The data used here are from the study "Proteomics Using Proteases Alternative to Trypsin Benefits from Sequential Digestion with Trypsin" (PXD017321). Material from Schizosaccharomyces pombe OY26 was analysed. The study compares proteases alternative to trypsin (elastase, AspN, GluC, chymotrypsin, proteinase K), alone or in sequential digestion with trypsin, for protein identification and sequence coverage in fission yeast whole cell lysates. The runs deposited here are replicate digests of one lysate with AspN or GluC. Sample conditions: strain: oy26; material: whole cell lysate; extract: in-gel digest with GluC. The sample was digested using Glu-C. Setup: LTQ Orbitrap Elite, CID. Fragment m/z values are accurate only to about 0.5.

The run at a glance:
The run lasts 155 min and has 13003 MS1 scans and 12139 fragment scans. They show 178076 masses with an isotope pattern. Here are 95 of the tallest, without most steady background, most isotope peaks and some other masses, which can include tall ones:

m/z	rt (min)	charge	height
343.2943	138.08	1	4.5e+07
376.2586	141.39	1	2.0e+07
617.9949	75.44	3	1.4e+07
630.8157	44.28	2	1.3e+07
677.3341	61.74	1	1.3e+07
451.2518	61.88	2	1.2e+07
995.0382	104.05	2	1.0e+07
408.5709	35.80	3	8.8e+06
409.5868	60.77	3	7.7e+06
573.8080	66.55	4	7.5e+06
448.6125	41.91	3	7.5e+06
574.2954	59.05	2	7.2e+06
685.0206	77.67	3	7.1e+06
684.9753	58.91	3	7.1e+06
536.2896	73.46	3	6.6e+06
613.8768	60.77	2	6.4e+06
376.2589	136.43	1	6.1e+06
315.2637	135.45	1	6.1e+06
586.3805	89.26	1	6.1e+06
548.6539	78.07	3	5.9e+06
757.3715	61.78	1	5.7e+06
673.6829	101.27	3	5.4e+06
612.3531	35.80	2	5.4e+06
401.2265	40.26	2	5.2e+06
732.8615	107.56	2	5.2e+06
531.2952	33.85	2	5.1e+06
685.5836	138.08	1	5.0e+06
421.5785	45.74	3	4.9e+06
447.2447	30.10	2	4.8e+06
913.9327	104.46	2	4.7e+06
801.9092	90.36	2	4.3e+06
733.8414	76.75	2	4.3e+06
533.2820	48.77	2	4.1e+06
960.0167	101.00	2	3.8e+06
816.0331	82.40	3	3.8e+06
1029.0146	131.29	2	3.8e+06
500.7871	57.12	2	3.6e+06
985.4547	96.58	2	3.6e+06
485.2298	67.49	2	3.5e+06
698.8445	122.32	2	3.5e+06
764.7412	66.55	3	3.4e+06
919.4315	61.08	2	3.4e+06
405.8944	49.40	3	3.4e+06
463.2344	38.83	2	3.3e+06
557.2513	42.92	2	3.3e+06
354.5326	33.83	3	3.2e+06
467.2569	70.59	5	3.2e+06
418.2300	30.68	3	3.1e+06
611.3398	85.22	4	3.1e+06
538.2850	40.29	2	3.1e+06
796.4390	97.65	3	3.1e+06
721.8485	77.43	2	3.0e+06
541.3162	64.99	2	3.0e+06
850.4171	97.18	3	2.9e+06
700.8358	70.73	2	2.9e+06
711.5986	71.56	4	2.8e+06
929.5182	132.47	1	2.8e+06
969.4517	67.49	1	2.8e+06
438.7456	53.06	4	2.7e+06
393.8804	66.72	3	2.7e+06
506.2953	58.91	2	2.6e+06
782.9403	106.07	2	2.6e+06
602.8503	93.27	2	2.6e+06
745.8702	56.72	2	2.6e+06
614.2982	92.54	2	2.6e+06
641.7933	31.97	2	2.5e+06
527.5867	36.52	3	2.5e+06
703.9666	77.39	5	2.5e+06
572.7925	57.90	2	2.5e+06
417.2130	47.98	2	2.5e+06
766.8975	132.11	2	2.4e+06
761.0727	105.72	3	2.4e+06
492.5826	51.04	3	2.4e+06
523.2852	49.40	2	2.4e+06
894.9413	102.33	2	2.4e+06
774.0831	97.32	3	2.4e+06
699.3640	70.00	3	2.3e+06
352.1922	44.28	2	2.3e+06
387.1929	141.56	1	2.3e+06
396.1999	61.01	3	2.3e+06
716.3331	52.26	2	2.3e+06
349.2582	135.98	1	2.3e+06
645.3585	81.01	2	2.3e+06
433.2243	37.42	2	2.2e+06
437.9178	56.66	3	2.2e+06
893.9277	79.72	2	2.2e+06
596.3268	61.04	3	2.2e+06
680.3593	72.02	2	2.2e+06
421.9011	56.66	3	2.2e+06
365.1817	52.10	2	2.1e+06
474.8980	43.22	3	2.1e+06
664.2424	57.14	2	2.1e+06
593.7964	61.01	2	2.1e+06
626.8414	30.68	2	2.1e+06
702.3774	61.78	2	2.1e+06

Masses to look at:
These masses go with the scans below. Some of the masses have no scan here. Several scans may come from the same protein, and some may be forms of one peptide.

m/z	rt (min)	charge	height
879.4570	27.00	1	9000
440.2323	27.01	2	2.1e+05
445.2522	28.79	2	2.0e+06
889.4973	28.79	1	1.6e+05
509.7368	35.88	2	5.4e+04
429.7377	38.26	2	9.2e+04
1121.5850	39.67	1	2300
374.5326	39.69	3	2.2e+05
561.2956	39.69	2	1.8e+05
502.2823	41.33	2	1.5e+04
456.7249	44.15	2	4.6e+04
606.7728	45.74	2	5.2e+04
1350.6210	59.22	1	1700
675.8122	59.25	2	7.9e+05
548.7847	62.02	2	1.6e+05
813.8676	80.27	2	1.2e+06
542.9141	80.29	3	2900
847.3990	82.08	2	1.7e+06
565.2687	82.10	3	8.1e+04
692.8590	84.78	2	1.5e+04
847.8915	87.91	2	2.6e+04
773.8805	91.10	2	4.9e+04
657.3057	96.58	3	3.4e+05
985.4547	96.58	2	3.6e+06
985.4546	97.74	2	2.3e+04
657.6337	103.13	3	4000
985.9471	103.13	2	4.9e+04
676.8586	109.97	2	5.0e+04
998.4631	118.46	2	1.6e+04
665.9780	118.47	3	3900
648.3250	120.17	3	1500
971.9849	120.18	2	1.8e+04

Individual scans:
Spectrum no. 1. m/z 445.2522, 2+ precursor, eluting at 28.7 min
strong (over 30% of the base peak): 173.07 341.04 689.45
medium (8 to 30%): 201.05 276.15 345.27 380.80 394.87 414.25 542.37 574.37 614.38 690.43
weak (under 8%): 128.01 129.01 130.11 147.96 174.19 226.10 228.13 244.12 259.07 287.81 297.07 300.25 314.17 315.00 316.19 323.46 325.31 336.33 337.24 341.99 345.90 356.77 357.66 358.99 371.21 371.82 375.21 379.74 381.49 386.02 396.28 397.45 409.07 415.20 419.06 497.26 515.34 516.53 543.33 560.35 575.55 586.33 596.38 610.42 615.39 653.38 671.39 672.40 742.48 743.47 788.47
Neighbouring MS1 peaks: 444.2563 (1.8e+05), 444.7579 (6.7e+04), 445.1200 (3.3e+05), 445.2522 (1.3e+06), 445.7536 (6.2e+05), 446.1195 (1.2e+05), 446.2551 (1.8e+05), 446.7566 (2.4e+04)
Fragment annotation:
147.96,y1 +E
276.15,y2 +K
375.21,y3 +V
574.37,y5 +KA
287.81,y5²⁺
689.45,y6 +D
345.27,y6²⁺
394.87,y7²⁺ +V
201.05,b2 +TV
316.19,b3 +D
515.34,b5 +KA
614.38,b6 +V
742.48,b7 +K
671.39,y6-H2O
497.26,b5-H2O
596.38,b6-H2O
173.07,a2
516.53,b5 iso1
575.55,y5 iso1
615.39,b6 iso1
690.43,y6 iso1
743.47,b7 iso1
Potential peptides:
* TVDKAVKE - firm
Source protein: Probable heat shock protein ssa2 (ssa2, O59855)

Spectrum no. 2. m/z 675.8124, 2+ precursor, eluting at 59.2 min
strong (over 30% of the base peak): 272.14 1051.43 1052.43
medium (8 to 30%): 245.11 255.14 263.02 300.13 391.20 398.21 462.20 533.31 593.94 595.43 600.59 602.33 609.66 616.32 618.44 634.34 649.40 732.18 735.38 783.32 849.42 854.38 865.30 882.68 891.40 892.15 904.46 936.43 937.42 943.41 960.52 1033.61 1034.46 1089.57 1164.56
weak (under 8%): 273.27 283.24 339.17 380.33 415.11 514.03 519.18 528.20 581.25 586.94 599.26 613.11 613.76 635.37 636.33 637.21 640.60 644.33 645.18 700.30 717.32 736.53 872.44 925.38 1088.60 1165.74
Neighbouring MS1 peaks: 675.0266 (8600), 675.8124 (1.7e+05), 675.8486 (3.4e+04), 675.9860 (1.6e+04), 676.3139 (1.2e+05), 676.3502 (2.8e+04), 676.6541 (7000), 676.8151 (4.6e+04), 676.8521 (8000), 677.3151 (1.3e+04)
Fragment annotation:
263.02,y2 +DE
391.20,y3 +K
462.20,y4 +A
533.31,y5 +A
634.34,y6 +T
735.38,y7 +T
849.42,y8 +N
936.43,y9 +S
1051.43,y10 +D
1164.56,y11 +L
300.13,b2 +WL
415.11,b3 +D
616.32,b5 +SN
960.52,b9
1088.60,b10 +K
602.33,b11²⁺ +D
245.11,y2-H2O
398.21,b3-NH3
599.26,b5-NH3
700.30,b6-NH3
872.44,b8-NH3
943.41,b9-NH3
272.14,a2
635.37,y6 iso1
736.53,y7 iso1
937.42,y9 iso1
1052.43,y10 iso1
1165.74,y11 iso1
Potential peptides:
* WLDSNTTAAKDE - firm
Source protein: Probable heat shock protein ssa2 (ssa2, O59855)

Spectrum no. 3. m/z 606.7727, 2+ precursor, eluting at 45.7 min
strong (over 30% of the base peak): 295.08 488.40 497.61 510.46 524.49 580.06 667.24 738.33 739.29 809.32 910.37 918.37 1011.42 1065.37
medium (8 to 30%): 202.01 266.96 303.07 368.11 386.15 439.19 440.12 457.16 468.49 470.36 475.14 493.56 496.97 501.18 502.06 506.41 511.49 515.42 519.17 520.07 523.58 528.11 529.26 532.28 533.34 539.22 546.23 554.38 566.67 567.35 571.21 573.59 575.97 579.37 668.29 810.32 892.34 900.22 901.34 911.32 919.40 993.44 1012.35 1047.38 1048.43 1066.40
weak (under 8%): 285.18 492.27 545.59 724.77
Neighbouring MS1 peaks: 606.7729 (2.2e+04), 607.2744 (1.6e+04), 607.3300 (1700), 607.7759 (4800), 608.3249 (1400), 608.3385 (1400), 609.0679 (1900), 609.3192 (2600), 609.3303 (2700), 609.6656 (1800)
Fragment annotation:
295.08,y2 +FE
539.22,y4 +DE
667.24,y5 +K
738.33,y6 +A
809.32,y7 +A
910.37,y8 +T
1011.42,y9 +T
506.41,y9²⁺
202.01,b2 +SN
303.07,b3 +T
475.14,b5 +TA
546.23,b6 +A
918.37,b9 +KDE
1065.37,b10 +F
892.34,y8-H2O
993.44,y9-H2O
285.18,b3-H2O
386.15,b4-H2O
457.16,b5-H2O
528.11,b6-H2O
901.34,b9-NH3
1047.38,b10-H2O
668.29,y5 iso1
739.29,y6 iso1
810.32,y7 iso1
911.32,y8 iso1
919.40,b9 iso1
1012.35,y9 iso1
1066.40,b10 iso1
Potential peptides:
* SNTTAAKDEFE - firm
Source protein: Probable heat shock protein ssa2 (ssa2, O59855)

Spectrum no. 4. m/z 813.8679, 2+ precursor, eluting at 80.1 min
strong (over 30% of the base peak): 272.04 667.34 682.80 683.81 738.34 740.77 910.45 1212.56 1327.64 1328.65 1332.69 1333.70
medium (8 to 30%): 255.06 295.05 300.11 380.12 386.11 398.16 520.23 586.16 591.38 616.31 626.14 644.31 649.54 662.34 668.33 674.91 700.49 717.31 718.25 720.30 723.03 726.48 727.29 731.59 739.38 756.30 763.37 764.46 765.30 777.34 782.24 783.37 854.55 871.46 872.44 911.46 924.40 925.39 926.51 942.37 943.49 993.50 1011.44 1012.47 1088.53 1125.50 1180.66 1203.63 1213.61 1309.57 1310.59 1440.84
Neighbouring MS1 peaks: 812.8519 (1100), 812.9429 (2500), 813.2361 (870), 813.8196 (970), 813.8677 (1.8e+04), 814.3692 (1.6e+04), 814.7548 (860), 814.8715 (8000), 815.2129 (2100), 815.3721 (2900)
Relative to scan 2, the neutral mass is about 276.11 Da heavier. Recurring here: scan 2's b2, b5 and b10. Shifted by that mass: scan 2's y3 to 667.34 (y5 here), y4 to 738.34 (y6 here), y6 to 910.45 (y8 here), y7 to 1011.44 (y9 here), y8 to 1125.50 (y10 here).
Fragment annotation:
295.05,y2 +FE
667.34,y5 +KDE
738.34,y6 +A
910.45,y8 +TA
1011.44,y9 +T
1125.50,y10 +N
1212.56,y11 +S
1327.64,y12 +D
300.11,b2 +WL
616.31,b5 +DSN
717.31,b6 +T
1088.53,b10
1203.63,b11 +D
1332.69,b12 +E
720.30,y6-H2O
993.50,y9-H2O
1309.57,y12-H2O
1310.59,y12-NH3
871.46,b8-H2O
872.44,b8-NH3
942.37,b9-H2O
943.49,b9-NH3
668.33,y5 iso1
739.38,y6 iso1
911.46,y8 iso1
1012.47,y9 iso1
1213.61,y11 iso1
1328.65,y12 iso1
1333.70,b12 iso1
Potential peptides:
* WLDSNTTAAKDEFE - firm
Source protein: Probable heat shock protein ssa2 (ssa2, O59855)

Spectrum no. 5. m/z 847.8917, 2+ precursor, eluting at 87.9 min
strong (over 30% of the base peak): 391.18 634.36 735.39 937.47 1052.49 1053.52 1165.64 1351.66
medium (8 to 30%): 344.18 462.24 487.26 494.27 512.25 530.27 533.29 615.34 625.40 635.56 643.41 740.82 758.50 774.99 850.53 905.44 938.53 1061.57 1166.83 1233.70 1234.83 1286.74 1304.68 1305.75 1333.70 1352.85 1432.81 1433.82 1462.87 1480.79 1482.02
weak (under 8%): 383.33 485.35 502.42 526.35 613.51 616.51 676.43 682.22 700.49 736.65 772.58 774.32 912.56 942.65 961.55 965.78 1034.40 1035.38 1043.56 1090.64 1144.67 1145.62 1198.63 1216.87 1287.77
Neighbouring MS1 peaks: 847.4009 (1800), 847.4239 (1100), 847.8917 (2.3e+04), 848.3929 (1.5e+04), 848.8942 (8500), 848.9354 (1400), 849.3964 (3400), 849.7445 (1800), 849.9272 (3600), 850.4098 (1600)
Compared with scan 2, this peptide measures about 344.16 Da heavier. Shared peaks include scan 2's y3, y4, y5, y6 and y7. Shifted by that mass: that scan's b9 to 1304.68 (b12 here), b10 to 1432.81 (b13 here).
Fragment annotation:
391.18,y3 +KDE
462.24,y4 +A
533.29,y5 +A
634.36,y6 +T
735.39,y7 +T
850.53,y8 +N[Deamidated]
937.47,y9 +S
1052.49,y10 +D
1165.64,y11 +L
1351.66,y12 +W
676.43,y12²⁺
1480.79,y13 +E
740.82,y13²⁺
344.18,b3 +TIE
530.27,b4 +W
643.41,b5 +L
758.50,b6 +D
1061.57,b9 +SN[Deamidated]T
1233.70,b11 +TA
1304.68,b12 +A
1432.81,b13 +K
1034.40,y10-H2O
1035.38,y10-NH3
1333.70,y12-H2O
512.25,b4-H2O
625.40,b5-H2O
1043.56,b9-H2O
1144.67,b10-H2O
1145.62,b10-NH3
1286.74,b12-H2O
502.42,a4
615.34,a5
938.53,y9 iso1
1053.52,y10 iso1
1166.83,y11 iso1
1234.83,b11 iso1
1305.75,b12 iso1
1352.85,y12 iso1
1433.82,b13 iso1
Potential peptides:
* TIEWLDSN[Deamidated]TTAAKDE - firm
Source protein: Probable heat shock protein ssa2 (ssa2, O59855)

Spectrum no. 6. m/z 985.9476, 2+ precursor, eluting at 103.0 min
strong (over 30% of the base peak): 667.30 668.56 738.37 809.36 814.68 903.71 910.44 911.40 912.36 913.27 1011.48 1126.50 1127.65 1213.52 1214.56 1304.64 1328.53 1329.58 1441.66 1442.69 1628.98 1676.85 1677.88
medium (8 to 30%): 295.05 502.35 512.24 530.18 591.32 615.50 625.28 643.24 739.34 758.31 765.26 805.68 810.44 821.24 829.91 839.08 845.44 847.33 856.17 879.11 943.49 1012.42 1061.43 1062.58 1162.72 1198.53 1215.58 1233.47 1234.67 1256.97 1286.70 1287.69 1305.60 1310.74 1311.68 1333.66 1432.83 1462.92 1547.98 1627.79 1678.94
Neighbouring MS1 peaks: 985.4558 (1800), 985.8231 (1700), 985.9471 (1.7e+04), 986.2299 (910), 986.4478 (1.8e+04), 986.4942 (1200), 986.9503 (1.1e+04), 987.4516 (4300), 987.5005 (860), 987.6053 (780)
Against scan 5, this peptide measures about 276.11 Da heavier. The peaks in common include that scan's b4, b5, b6, b9, b11, b12 and b13. Moved by the same mass: scan 5's y3 to 667.30 (y5 here), y4 to 738.37 (y6 here), y5 to 809.36 (y7 here), y6 to 910.44 (y8 here), y7 to 1011.48 (y9 here).
Fragment annotation:
295.05,y2 +FE
667.30,y5 +KDE
738.37,y6 +A
809.36,y7 +A
910.44,y8 +T
1011.48,y9 +T
1126.50,y10 +N[Deamidated]
1213.52,y11 +S
1328.53,y12 +D
1441.66,y13 +L
1627.79,y14 +W
814.68,y14²⁺
879.11,y15²⁺ +E
530.18,b4
643.24,b5 +L
758.31,b6 +D
845.44,b7 +S
1061.43,b9 +N[Deamidated]T
1233.47,b11 +TA
1304.64,b12 +A
1432.83,b13 +K
1676.85,b15 +DE
839.08,b15²⁺
512.24,b4-H2O
625.28,b5-H2O
943.49,b8-NH3
1286.70,b12-H2O
1287.69,b12-NH3
502.35,a4
739.34,y6 iso1
810.44,y7 iso1
911.40,y8 iso1
1012.42,y9 iso1
1062.58,b9 iso1
1127.65,y10 iso1
1214.56,y11 iso1
1234.67,b11 iso1
1305.60,b12 iso1
1329.58,y12 iso1
1442.69,y13 iso1
1677.88,b15 iso1
Potential peptides:
* TIEWLDSN[Deamidated]TTAAKDEFE - firm
Source protein: Probable heat shock protein ssa2 (ssa2, O59855)

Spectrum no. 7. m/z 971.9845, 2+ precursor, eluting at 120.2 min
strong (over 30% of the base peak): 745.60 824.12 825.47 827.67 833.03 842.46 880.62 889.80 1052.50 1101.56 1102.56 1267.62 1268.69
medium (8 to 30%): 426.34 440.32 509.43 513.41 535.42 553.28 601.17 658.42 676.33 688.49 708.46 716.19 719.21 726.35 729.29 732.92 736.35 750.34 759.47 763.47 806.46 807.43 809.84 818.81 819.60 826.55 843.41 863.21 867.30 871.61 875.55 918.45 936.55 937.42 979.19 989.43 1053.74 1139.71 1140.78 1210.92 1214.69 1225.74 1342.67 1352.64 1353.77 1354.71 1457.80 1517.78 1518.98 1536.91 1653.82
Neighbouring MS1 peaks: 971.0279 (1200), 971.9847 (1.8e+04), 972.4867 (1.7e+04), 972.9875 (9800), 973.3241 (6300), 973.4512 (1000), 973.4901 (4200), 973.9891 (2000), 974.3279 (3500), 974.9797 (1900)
Fragment annotation:
426.34,y3 +FIF
676.33,y5 +SY
1101.56,y9
1214.69,y10 +L
1342.67,y11 +K
1457.80,y12 +D
1653.82,y14 +PV
827.67,y14²⁺
601.17,b5
729.29,b6 +K
842.46,b7 +L
1052.50,b9 +PL
1139.71,b10 +S
1267.62,b11 +Q
1354.71,b12 +S
1517.78,b13 +Y
759.47,b13²⁺
833.03,b14²⁺ +F
889.80,b15²⁺ +I
658.42,y5-H2O
825.47,b7-NH3
826.55,b7-NH3 iso1
843.41,b7 iso1
1102.56,y9 iso1
1140.78,b10 iso1
Potential peptides:
* C[Carbamidomethyl]EPVDKLPLSQSYFIF - firm
Source protein: Urease (ure1, O00084)

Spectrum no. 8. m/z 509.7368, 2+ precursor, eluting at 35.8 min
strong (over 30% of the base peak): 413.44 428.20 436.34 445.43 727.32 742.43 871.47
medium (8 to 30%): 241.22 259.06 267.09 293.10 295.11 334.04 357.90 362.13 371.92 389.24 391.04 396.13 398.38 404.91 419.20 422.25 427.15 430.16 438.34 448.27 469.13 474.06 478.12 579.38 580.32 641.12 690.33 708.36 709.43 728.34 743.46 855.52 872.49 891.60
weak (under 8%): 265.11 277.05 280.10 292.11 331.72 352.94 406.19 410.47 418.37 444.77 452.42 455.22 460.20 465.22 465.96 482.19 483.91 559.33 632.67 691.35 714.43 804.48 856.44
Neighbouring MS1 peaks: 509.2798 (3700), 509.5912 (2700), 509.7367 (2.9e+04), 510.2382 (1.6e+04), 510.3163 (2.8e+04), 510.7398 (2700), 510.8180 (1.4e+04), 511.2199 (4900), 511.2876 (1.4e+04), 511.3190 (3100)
Fragment annotation:
277.05,y2 +EE
727.32,y5 +RMY
855.52,y6 +K
428.20,y6²⁺
292.11,b2 +YK
448.27,b3 +R
579.38,b4 +M
742.43,b5 +Y
871.47,b6 +E
436.34,b6²⁺
259.06,y2-H2O
422.25,y3-H2O
430.16,b3-H2O
714.43,a5
728.34,y5 iso1
743.46,b5 iso1
856.44,y6 iso1
872.49,b6 iso1
Potential peptides:
* YKRMYEE - firm
Source protein: Probable acetyl-coenzyme A synthetase (SPCC191.02c, P78773)

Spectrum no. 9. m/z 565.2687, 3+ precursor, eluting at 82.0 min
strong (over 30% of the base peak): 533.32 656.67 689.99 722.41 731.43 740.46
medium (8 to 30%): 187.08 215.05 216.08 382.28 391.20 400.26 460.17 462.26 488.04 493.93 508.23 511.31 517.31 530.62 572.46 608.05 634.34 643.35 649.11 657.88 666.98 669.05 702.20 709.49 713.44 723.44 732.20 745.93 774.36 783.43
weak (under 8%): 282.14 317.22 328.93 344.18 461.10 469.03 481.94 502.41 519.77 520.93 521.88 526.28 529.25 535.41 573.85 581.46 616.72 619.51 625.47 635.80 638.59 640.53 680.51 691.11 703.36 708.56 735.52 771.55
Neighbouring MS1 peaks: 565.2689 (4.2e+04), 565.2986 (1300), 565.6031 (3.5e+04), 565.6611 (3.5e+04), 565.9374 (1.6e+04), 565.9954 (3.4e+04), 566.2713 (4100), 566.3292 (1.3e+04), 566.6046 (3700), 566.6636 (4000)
Relative to scan 5, this peptide measures about 0.98 Da lighter. Shared peaks include scan 5's b3, b5, y3, y4, y5, y6, y7 and y13²⁺.
Fragment annotation:
391.20,y3 +KDE
462.26,y4 +A
533.32,y5 +A
634.34,y6 +T
735.52,y7 +T
526.28,y10²⁺ +DSN
740.46,y13²⁺ +EWL
344.18,b3 +TIE
643.35,b5 +WL
581.46,b10²⁺
774.36,b14²⁺
666.98,y12-H2O²⁺
731.43,y13-H2O²⁺
572.46,b10-H2O²⁺
608.05,b11-H2O²⁺
Potential peptides:
* TIEWLDSNTTAAKDE - firm
Source protein: Probable heat shock protein ssa2 (ssa2, O59855)

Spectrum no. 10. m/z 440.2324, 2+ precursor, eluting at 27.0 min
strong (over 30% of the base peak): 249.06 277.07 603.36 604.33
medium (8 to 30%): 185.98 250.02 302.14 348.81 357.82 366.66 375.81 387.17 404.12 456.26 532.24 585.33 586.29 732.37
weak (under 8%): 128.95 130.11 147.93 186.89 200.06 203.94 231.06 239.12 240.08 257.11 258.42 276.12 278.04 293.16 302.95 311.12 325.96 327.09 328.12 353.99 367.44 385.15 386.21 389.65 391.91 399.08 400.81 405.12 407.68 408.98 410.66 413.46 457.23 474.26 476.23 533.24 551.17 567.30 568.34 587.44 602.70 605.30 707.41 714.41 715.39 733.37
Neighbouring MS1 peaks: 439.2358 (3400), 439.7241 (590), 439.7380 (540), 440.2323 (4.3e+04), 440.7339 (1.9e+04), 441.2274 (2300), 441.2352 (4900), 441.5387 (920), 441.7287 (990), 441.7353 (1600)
Fragment annotation:
147.93,y1 +E
276.12,y2 +K
404.12,y3 +Q
532.24,y4 +K
603.36,y5 +A
302.14,y5²⁺
277.07,b2 +FE
476.23,b4 +AK
386.21,y3-H2O
387.17,y3-NH3
585.33,y5-H2O
249.06,a2
357.82,y6-H2O²⁺ or b6-H2O²⁺
366.66,y6²⁺ or b6²⁺
586.29,b5-H2O or y5-NH3
732.37,y6 or b6
405.12,y3 iso1
533.24,y4 iso1
Potential peptides:
* FEAKQKE - firm
Source protein: Probable heat shock protein ssa2 (ssa2, O59855)

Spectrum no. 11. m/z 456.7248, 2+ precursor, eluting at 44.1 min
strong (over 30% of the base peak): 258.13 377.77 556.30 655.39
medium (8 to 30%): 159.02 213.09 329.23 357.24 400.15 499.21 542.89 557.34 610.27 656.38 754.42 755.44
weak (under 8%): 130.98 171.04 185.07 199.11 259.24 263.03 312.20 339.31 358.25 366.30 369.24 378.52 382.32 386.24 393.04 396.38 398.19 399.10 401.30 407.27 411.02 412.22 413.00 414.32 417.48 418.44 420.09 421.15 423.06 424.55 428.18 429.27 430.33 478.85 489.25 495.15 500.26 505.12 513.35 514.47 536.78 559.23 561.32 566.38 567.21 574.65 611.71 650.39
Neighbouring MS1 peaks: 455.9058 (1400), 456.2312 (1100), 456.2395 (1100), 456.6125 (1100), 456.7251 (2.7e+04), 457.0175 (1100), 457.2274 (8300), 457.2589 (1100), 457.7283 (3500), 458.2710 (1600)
Fragment annotation:
263.03,y2 +DE
400.15,y3 +H
499.21,y4 +V
556.30,y5 +G
655.39,y6 +V
754.42,y7 +V
377.77,y7²⁺
159.02,b2 +SA
258.13,b3 +V
357.24,b4 +V
414.32,b5 +G
513.35,b6 +V
650.39,b7 +H
339.31,b4-H2O
329.23,a4
386.24,a5
358.25,b4 iso1
401.30,y3 iso1
500.26,y4 iso1
514.47,b6 iso1
557.34,y5 iso1
656.38,y6 iso1
755.44,y7 iso1
Potential peptides:
* SAVVGVHDE - firm
Source protein: Probable acetyl-coenzyme A synthetase (SPCC191.02c, P78773)

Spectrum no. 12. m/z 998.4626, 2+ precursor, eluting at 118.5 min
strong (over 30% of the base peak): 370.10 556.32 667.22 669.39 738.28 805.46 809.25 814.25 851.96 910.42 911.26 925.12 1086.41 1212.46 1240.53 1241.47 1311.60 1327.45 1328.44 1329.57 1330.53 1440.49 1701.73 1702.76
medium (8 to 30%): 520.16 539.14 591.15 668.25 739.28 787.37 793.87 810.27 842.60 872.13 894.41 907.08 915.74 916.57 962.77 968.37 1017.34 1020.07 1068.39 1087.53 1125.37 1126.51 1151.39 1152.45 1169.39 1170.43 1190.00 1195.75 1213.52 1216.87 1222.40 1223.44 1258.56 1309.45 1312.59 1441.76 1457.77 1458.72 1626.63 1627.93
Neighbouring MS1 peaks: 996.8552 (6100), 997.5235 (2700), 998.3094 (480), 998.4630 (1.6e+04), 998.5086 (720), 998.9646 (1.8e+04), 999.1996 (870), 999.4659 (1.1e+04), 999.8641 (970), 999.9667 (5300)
Relative to scan 6, the neutral mass is about 25.03 Da heavier. The peaks in common include scan 6's y5, y6, y7, y8 and y14²⁺. Moved by the same mass: that scan's b9 to 1086.41, b11 to 1258.56, b12 to 1329.57, b13 to 1457.77, b15 to 1701.73.
Fragment annotation:
539.14,y4
667.22,y5 +K
738.28,y6 +A
809.25,y7 +A
910.42,y8 +T
1125.37,y10 +NT
1212.46,y11 +S
1327.45,y12 +D
1440.49,y13 +L
1626.63,y14 +W
814.25,y14²⁺
370.10,b3 +[Delta:H(2)C(2)]-TIE
556.32,b4 +W
669.39,b5 +L
1086.41,b9
1258.56,b11 +TA
1329.57,b12 +A
1457.77,b13 +K
1701.73,b15 +DE
925.12,b16²⁺ +F
1309.45,y12-H2O
968.37,b8-NH3
1068.39,b9-H2O
1169.39,b10-H2O
1170.43,b10-NH3
1240.53,b11-H2O
1311.60,b12-H2O
668.25,y5 iso1
739.28,y6 iso1
810.27,y7 iso1
1087.53,b9 iso1
1126.51,y10 iso1
1213.52,y11 iso1
1241.47,b11-H2O iso1
1312.59,b12-H2O iso1
1328.44,y12 iso1
1330.53,b12 iso1
1458.72,b13 iso1
1702.76,b15 iso1
Potential peptides:
* [Delta:H(2)C(2)]-TIEWLDSNTTAAKDEFE - good
Source protein: Probable heat shock protein ssa2 (ssa2, O59855)

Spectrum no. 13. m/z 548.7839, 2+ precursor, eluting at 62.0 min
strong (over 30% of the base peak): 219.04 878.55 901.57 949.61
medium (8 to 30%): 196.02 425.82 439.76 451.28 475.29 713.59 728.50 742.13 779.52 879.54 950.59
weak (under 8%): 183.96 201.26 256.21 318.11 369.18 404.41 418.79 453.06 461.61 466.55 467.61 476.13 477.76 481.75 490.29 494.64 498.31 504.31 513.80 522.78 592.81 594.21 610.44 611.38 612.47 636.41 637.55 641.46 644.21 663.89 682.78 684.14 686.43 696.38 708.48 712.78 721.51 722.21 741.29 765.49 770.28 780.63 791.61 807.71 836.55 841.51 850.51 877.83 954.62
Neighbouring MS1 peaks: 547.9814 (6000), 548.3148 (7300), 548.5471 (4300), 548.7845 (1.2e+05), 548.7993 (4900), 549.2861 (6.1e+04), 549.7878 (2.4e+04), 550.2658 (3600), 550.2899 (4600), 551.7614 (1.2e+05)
Fragment annotation:
219.04,y2 +AE
504.31,y5 +DAV
641.46,y6 +H
728.50,y7 +S
841.51,y8 +L
954.62,y9 +L
256.21,b3 +AAL
708.48,b7
779.52,b8 +A
878.55,b9 +V
439.76,b9²⁺
949.61,b10 +A
475.29,b10²⁺
201.26,y2-H2O
780.63,b8 iso1
879.54,b9 iso1
950.59,b10 iso1
Potential peptides:
* AALLSHDAVAE - firm
Source protein: Probable acetyl-coenzyme A synthetase (SPCC191.02c, P78773)

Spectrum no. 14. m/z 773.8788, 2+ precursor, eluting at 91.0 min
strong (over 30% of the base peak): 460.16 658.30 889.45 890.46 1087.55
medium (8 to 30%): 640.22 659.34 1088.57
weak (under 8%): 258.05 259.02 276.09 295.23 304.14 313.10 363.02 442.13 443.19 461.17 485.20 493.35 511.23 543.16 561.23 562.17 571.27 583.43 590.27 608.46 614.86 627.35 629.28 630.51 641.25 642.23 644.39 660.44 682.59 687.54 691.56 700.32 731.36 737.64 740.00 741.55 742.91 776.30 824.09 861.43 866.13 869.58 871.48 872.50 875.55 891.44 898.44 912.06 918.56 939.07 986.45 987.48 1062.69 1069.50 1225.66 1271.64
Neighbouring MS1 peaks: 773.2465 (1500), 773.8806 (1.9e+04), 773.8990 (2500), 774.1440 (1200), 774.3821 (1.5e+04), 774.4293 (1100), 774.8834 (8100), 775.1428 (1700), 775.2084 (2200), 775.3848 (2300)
Fragment annotation:
460.16,y4
561.23,y5 +T
658.30,y6 +P
918.56,y8 +FL
485.20,b4
776.30,b7 +GSF
889.45,b8 +L
986.45,b9 +P
1087.55,b10 +T
1271.64,b12 +PS
700.32,b13²⁺ +Q
258.05,y2-H2O
442.13,y4-H2O
640.22,y6-H2O
871.48,b8-H2O
1069.50,b10-H2O
861.43,a8
461.17,y4 iso1
562.17,y5 iso1
659.34,y6 iso1
872.50,b8-H2O iso1
890.46,b8 iso1
1088.57,b10 iso1
Potential peptides:
* HALYGSFLPTPSQE - firm
Source protein: Urease (ure1, O00084)

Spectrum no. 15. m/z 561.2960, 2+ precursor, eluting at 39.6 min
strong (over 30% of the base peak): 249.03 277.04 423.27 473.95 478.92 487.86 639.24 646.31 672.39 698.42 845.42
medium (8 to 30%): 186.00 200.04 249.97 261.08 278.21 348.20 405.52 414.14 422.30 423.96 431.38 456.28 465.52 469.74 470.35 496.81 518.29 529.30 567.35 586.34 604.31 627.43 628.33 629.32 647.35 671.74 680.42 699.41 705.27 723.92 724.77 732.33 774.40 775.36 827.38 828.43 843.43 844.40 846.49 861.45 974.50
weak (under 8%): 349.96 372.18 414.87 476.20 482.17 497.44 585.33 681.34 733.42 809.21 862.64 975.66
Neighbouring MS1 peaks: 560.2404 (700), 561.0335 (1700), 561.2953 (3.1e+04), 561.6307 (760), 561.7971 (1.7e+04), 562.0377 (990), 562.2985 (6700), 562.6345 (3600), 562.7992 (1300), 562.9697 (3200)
Compared with scan 10, this peptide measures about 242.13 Da heavier. Recurring here: scan 10's b2 and b4. Shifted by that mass, divided by the ion's charge: that scan's y2 to 518.29 (y4 here), y3 to 646.31 (y5 here), y4 to 774.40 (y6 here), y5 to 845.42 (y7 here), y5²⁺ to 423.27 (y7²⁺ here).
Fragment annotation:
261.08,y2 +LE
518.29,y4 +KE
646.31,y5 +Q
774.40,y6 +K
845.42,y7 +A
423.27,y7²⁺
277.04,b2 +FE
348.20,b3 +A
476.20,b4 +K
604.31,b5 +Q
732.33,b6 +K
861.45,b7 +E
431.38,b7²⁺
372.18,y3-H2O
628.33,y5-H2O
629.32,y5-NH3
586.34,b5-H2O
843.43,b7-H2O
249.03,a2
478.92,y8-H2O²⁺ or b8-H2O²⁺
487.86,y8²⁺ or b8²⁺
974.50,y8 or b8
647.35,y5 iso1
733.42,b6 iso1
775.36,y6 iso1
846.49,y7 iso1
862.64,b7 iso1
Potential peptides:
* FEAKQKELE - firm
Source protein: Probable heat shock protein ssa2 (ssa2, O59855)

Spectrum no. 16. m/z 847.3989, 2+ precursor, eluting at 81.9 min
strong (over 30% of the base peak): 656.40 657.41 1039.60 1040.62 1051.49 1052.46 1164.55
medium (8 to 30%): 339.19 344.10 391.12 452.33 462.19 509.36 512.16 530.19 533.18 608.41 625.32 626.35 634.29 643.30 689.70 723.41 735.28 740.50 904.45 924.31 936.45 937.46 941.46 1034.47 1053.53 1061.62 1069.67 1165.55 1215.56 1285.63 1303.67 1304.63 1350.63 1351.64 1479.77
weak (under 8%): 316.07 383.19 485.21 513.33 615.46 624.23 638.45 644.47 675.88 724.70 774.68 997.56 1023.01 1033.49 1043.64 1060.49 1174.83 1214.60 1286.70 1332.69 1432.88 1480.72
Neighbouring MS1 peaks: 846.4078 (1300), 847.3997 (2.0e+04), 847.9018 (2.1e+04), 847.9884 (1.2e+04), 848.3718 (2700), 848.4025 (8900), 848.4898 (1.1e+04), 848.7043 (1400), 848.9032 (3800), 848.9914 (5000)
The same neutral mass as scan 9, at another charge and at about the same time. Shared peaks include scan 9's b3, b5, y3, y4, y5, y6, y7 and y13²⁺.
Fragment annotation:
391.12,y3 +KDE
462.19,y4 +A
533.18,y5 +A
634.29,y6 +T
735.28,y7 +T
936.45,y9 +SN
1051.49,y10 +D
1164.55,y11 +L
1350.63,y12 +W
675.88,y12²⁺
1479.77,y13 +E
740.50,y13²⁺
344.10,b3 +TIE
530.19,b4 +W
643.30,b5 +L
1060.49,b9
1303.67,b12 +TAA
1033.49,y10-H2O
1034.47,y10-NH3
1332.69,y12-H2O
512.16,b4-H2O
625.32,b5-H2O
941.46,b8-H2O
1214.60,b11-H2O
1215.56,b11-NH3
1285.63,b12-H2O
316.07,a3
615.46,a5
644.47,b5 iso1
937.46,y9 iso1
1052.46,y10 iso1
1165.55,y11 iso1
1304.63,b12 iso1
1351.64,y12 iso1
1480.72,y13 iso1
Potential peptides:
* TIEWLDSNTTAAKDE - firm
Source protein: Probable heat shock protein ssa2 (ssa2, O59855)

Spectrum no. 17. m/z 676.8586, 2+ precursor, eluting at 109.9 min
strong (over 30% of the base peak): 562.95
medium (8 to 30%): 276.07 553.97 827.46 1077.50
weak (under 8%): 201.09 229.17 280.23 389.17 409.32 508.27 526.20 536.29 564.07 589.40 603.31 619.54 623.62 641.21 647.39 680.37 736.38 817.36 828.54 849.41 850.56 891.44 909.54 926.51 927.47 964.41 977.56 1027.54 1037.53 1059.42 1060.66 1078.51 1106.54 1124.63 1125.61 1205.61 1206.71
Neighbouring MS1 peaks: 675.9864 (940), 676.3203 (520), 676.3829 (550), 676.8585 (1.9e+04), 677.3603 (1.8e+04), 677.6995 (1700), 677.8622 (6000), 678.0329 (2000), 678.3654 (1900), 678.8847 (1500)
Fragment annotation:
276.07,y2 +KE
389.17,y3 +I
536.29,y4 +F
827.46,y6 +YQ
926.51,y7 +V
1124.63,y9 +PT
562.95,y9²⁺
526.20,b5
817.36,b7 +YQ
964.41,b8 +F
1077.50,b9 +I
1205.61,b10 +K
553.97,y9-H2O²⁺
508.27,b5-H2O
828.54,y6 iso1
927.47,y7 iso1
1078.51,b9 iso1
1125.61,y9 iso1
Potential peptides:
* DLPTVYQFIKE - firm
Source protein: N-acetyltransferase ats1 (ats1, P79081)

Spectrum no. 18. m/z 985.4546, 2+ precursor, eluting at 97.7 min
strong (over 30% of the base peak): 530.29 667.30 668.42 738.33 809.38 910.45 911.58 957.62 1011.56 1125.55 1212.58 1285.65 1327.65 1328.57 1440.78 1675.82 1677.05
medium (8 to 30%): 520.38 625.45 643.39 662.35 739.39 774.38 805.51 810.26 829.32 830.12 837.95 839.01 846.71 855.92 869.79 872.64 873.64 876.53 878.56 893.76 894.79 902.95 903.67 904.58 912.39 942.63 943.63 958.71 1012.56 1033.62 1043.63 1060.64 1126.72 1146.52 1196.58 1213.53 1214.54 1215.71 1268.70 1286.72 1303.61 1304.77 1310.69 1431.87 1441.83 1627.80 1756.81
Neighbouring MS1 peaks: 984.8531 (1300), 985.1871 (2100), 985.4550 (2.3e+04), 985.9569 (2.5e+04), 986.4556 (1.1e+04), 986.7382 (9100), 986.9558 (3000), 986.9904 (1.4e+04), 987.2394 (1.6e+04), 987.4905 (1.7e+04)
Compared with scan 6, this peptide measures about 0.99 Da lighter. Recurring here: scan 6's b4, b5, y5, y6, y7, y8 and y9.
Fragment annotation:
667.30,y5
738.33,y6 +A
809.38,y7 +A
910.45,y8 +T
1011.56,y9 +T
1125.55,y10 +N
1212.58,y11 +S
1327.65,y12 +D
1440.78,y13 +L
878.56,y15²⁺ +EW
530.29,b4
643.39,b5 +L
1060.64,b9
1303.61,b12 +TAA
1431.87,b13 +K
1675.82,b15 +DE
625.45,b5-H2O
1285.65,b12-H2O
668.42,y5 iso1
739.39,y6 iso1
810.26,y7 iso1
1012.56,y9 iso1
1126.72,y10 iso1
1213.53,y11 iso1
1286.72,b12-H2O iso1
1328.57,y12 iso1
1441.83,y13 iso1
Potential peptides:
* TIEWLDSNTTAAKDEFE - firm
Source protein: Probable heat shock protein ssa2 (ssa2, O59855)

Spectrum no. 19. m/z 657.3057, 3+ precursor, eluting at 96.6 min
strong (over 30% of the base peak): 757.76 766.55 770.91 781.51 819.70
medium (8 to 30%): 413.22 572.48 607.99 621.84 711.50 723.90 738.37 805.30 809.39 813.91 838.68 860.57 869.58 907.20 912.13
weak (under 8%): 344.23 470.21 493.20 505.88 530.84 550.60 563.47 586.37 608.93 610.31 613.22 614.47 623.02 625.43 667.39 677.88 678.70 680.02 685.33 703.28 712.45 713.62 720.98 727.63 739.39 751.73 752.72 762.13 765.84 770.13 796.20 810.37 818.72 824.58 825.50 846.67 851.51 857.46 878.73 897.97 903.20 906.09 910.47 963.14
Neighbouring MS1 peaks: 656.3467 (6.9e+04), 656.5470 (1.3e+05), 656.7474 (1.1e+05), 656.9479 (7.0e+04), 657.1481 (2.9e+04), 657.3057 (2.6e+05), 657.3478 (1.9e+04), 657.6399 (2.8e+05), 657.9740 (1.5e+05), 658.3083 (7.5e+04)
Same neutral mass as scan 18, at another charge. The peaks in common include that scan's y5, y6, y7 and y8.
Fragment annotation:
667.39,y5
738.37,y6 +A
809.39,y7 +A
910.47,y8 +T
813.91,y14²⁺
344.23,b3 +TIE
838.68,b15²⁺
912.13,b16²⁺ +F
869.58,y15-H2O²⁺
572.48,b10-H2O²⁺
607.99,b11-H2O²⁺
739.39,y6 iso1
810.37,y7 iso1
Potential peptides:
* TIEWLDSNTTAAKDEFE - firm
Source protein: Probable heat shock protein ssa2 (ssa2, O59855)

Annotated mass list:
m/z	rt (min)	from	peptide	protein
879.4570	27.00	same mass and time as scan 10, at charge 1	FEAKQKE	ssa2
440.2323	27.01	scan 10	FEAKQKE	ssa2
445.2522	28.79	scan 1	TVDKAVKE	ssa2
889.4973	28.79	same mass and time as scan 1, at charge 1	TVDKAVKE	ssa2
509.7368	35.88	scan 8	YKRMYEE	SPCC191.02c
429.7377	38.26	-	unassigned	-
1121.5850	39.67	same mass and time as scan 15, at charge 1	FEAKQKELE	ssa2
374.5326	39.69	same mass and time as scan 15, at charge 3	FEAKQKELE	ssa2
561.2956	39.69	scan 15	FEAKQKELE	ssa2
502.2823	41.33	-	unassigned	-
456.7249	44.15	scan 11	SAVVGVHDE	SPCC191.02c
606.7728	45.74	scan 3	SNTTAAKDEFE	ssa2
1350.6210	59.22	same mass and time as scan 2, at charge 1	WLDSNTTAAKDE	ssa2
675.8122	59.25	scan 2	WLDSNTTAAKDE	ssa2
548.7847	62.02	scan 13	AALLSHDAVAE	SPCC191.02c
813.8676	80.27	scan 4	WLDSNTTAAKDEFE	ssa2
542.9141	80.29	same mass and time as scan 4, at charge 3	WLDSNTTAAKDEFE	ssa2
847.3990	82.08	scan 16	TIEWLDSNTTAAKDE	ssa2
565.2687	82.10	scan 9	TIEWLDSNTTAAKDE	ssa2
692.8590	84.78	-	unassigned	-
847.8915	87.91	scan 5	TIEWLDSN[Deamidated]TTAAKDE	ssa2
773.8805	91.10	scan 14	HALYGSFLPTPSQE	ure1
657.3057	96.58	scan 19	TIEWLDSNTTAAKDEFE	ssa2
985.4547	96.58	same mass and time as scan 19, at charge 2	TIEWLDSNTTAAKDEFE	ssa2
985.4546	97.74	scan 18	TIEWLDSNTTAAKDEFE	ssa2
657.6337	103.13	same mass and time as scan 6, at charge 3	TIEWLDSN[Deamidated]TTAAKDEFE	ssa2
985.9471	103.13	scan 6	TIEWLDSN[Deamidated]TTAAKDEFE	ssa2
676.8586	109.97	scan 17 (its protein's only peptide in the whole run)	DLPTVYQFIKE	ats1 (rests on one peptide)
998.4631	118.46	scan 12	[Delta:H(2)C(2)]-TIEWLDSNTTAAKDEFE	ssa2
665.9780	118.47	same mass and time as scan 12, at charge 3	[Delta:H(2)C(2)]-TIEWLDSNTTAAKDEFE	ssa2
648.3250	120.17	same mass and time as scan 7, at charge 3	C[Carbamidomethyl]EPVDKLPLSQSYFIF	ure1
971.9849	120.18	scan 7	C[Carbamidomethyl]EPVDKLPLSQSYFIF	ure1

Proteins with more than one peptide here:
- Scans 1, 2, 3, 4, 5, 6, 9, 10, 12, 15, 16, 18 and 19: 8 peptides of Probable heat shock protein ssa2 (ssa2, O59855). These scans cover residues 567-598 of its 647 residues.
- Scans 7 and 14: 2 peptides of Urease (ure1, O00084). These scans cover residues 107-120 and 820-835 of its 835 residues.
- Scans 8, 11 and 13: 3 peptides of Probable acetyl-coenzyme A synthetase (SPCC191.02c, P78773). These scans cover residues 35-41 and 544-563 of its 662 residues.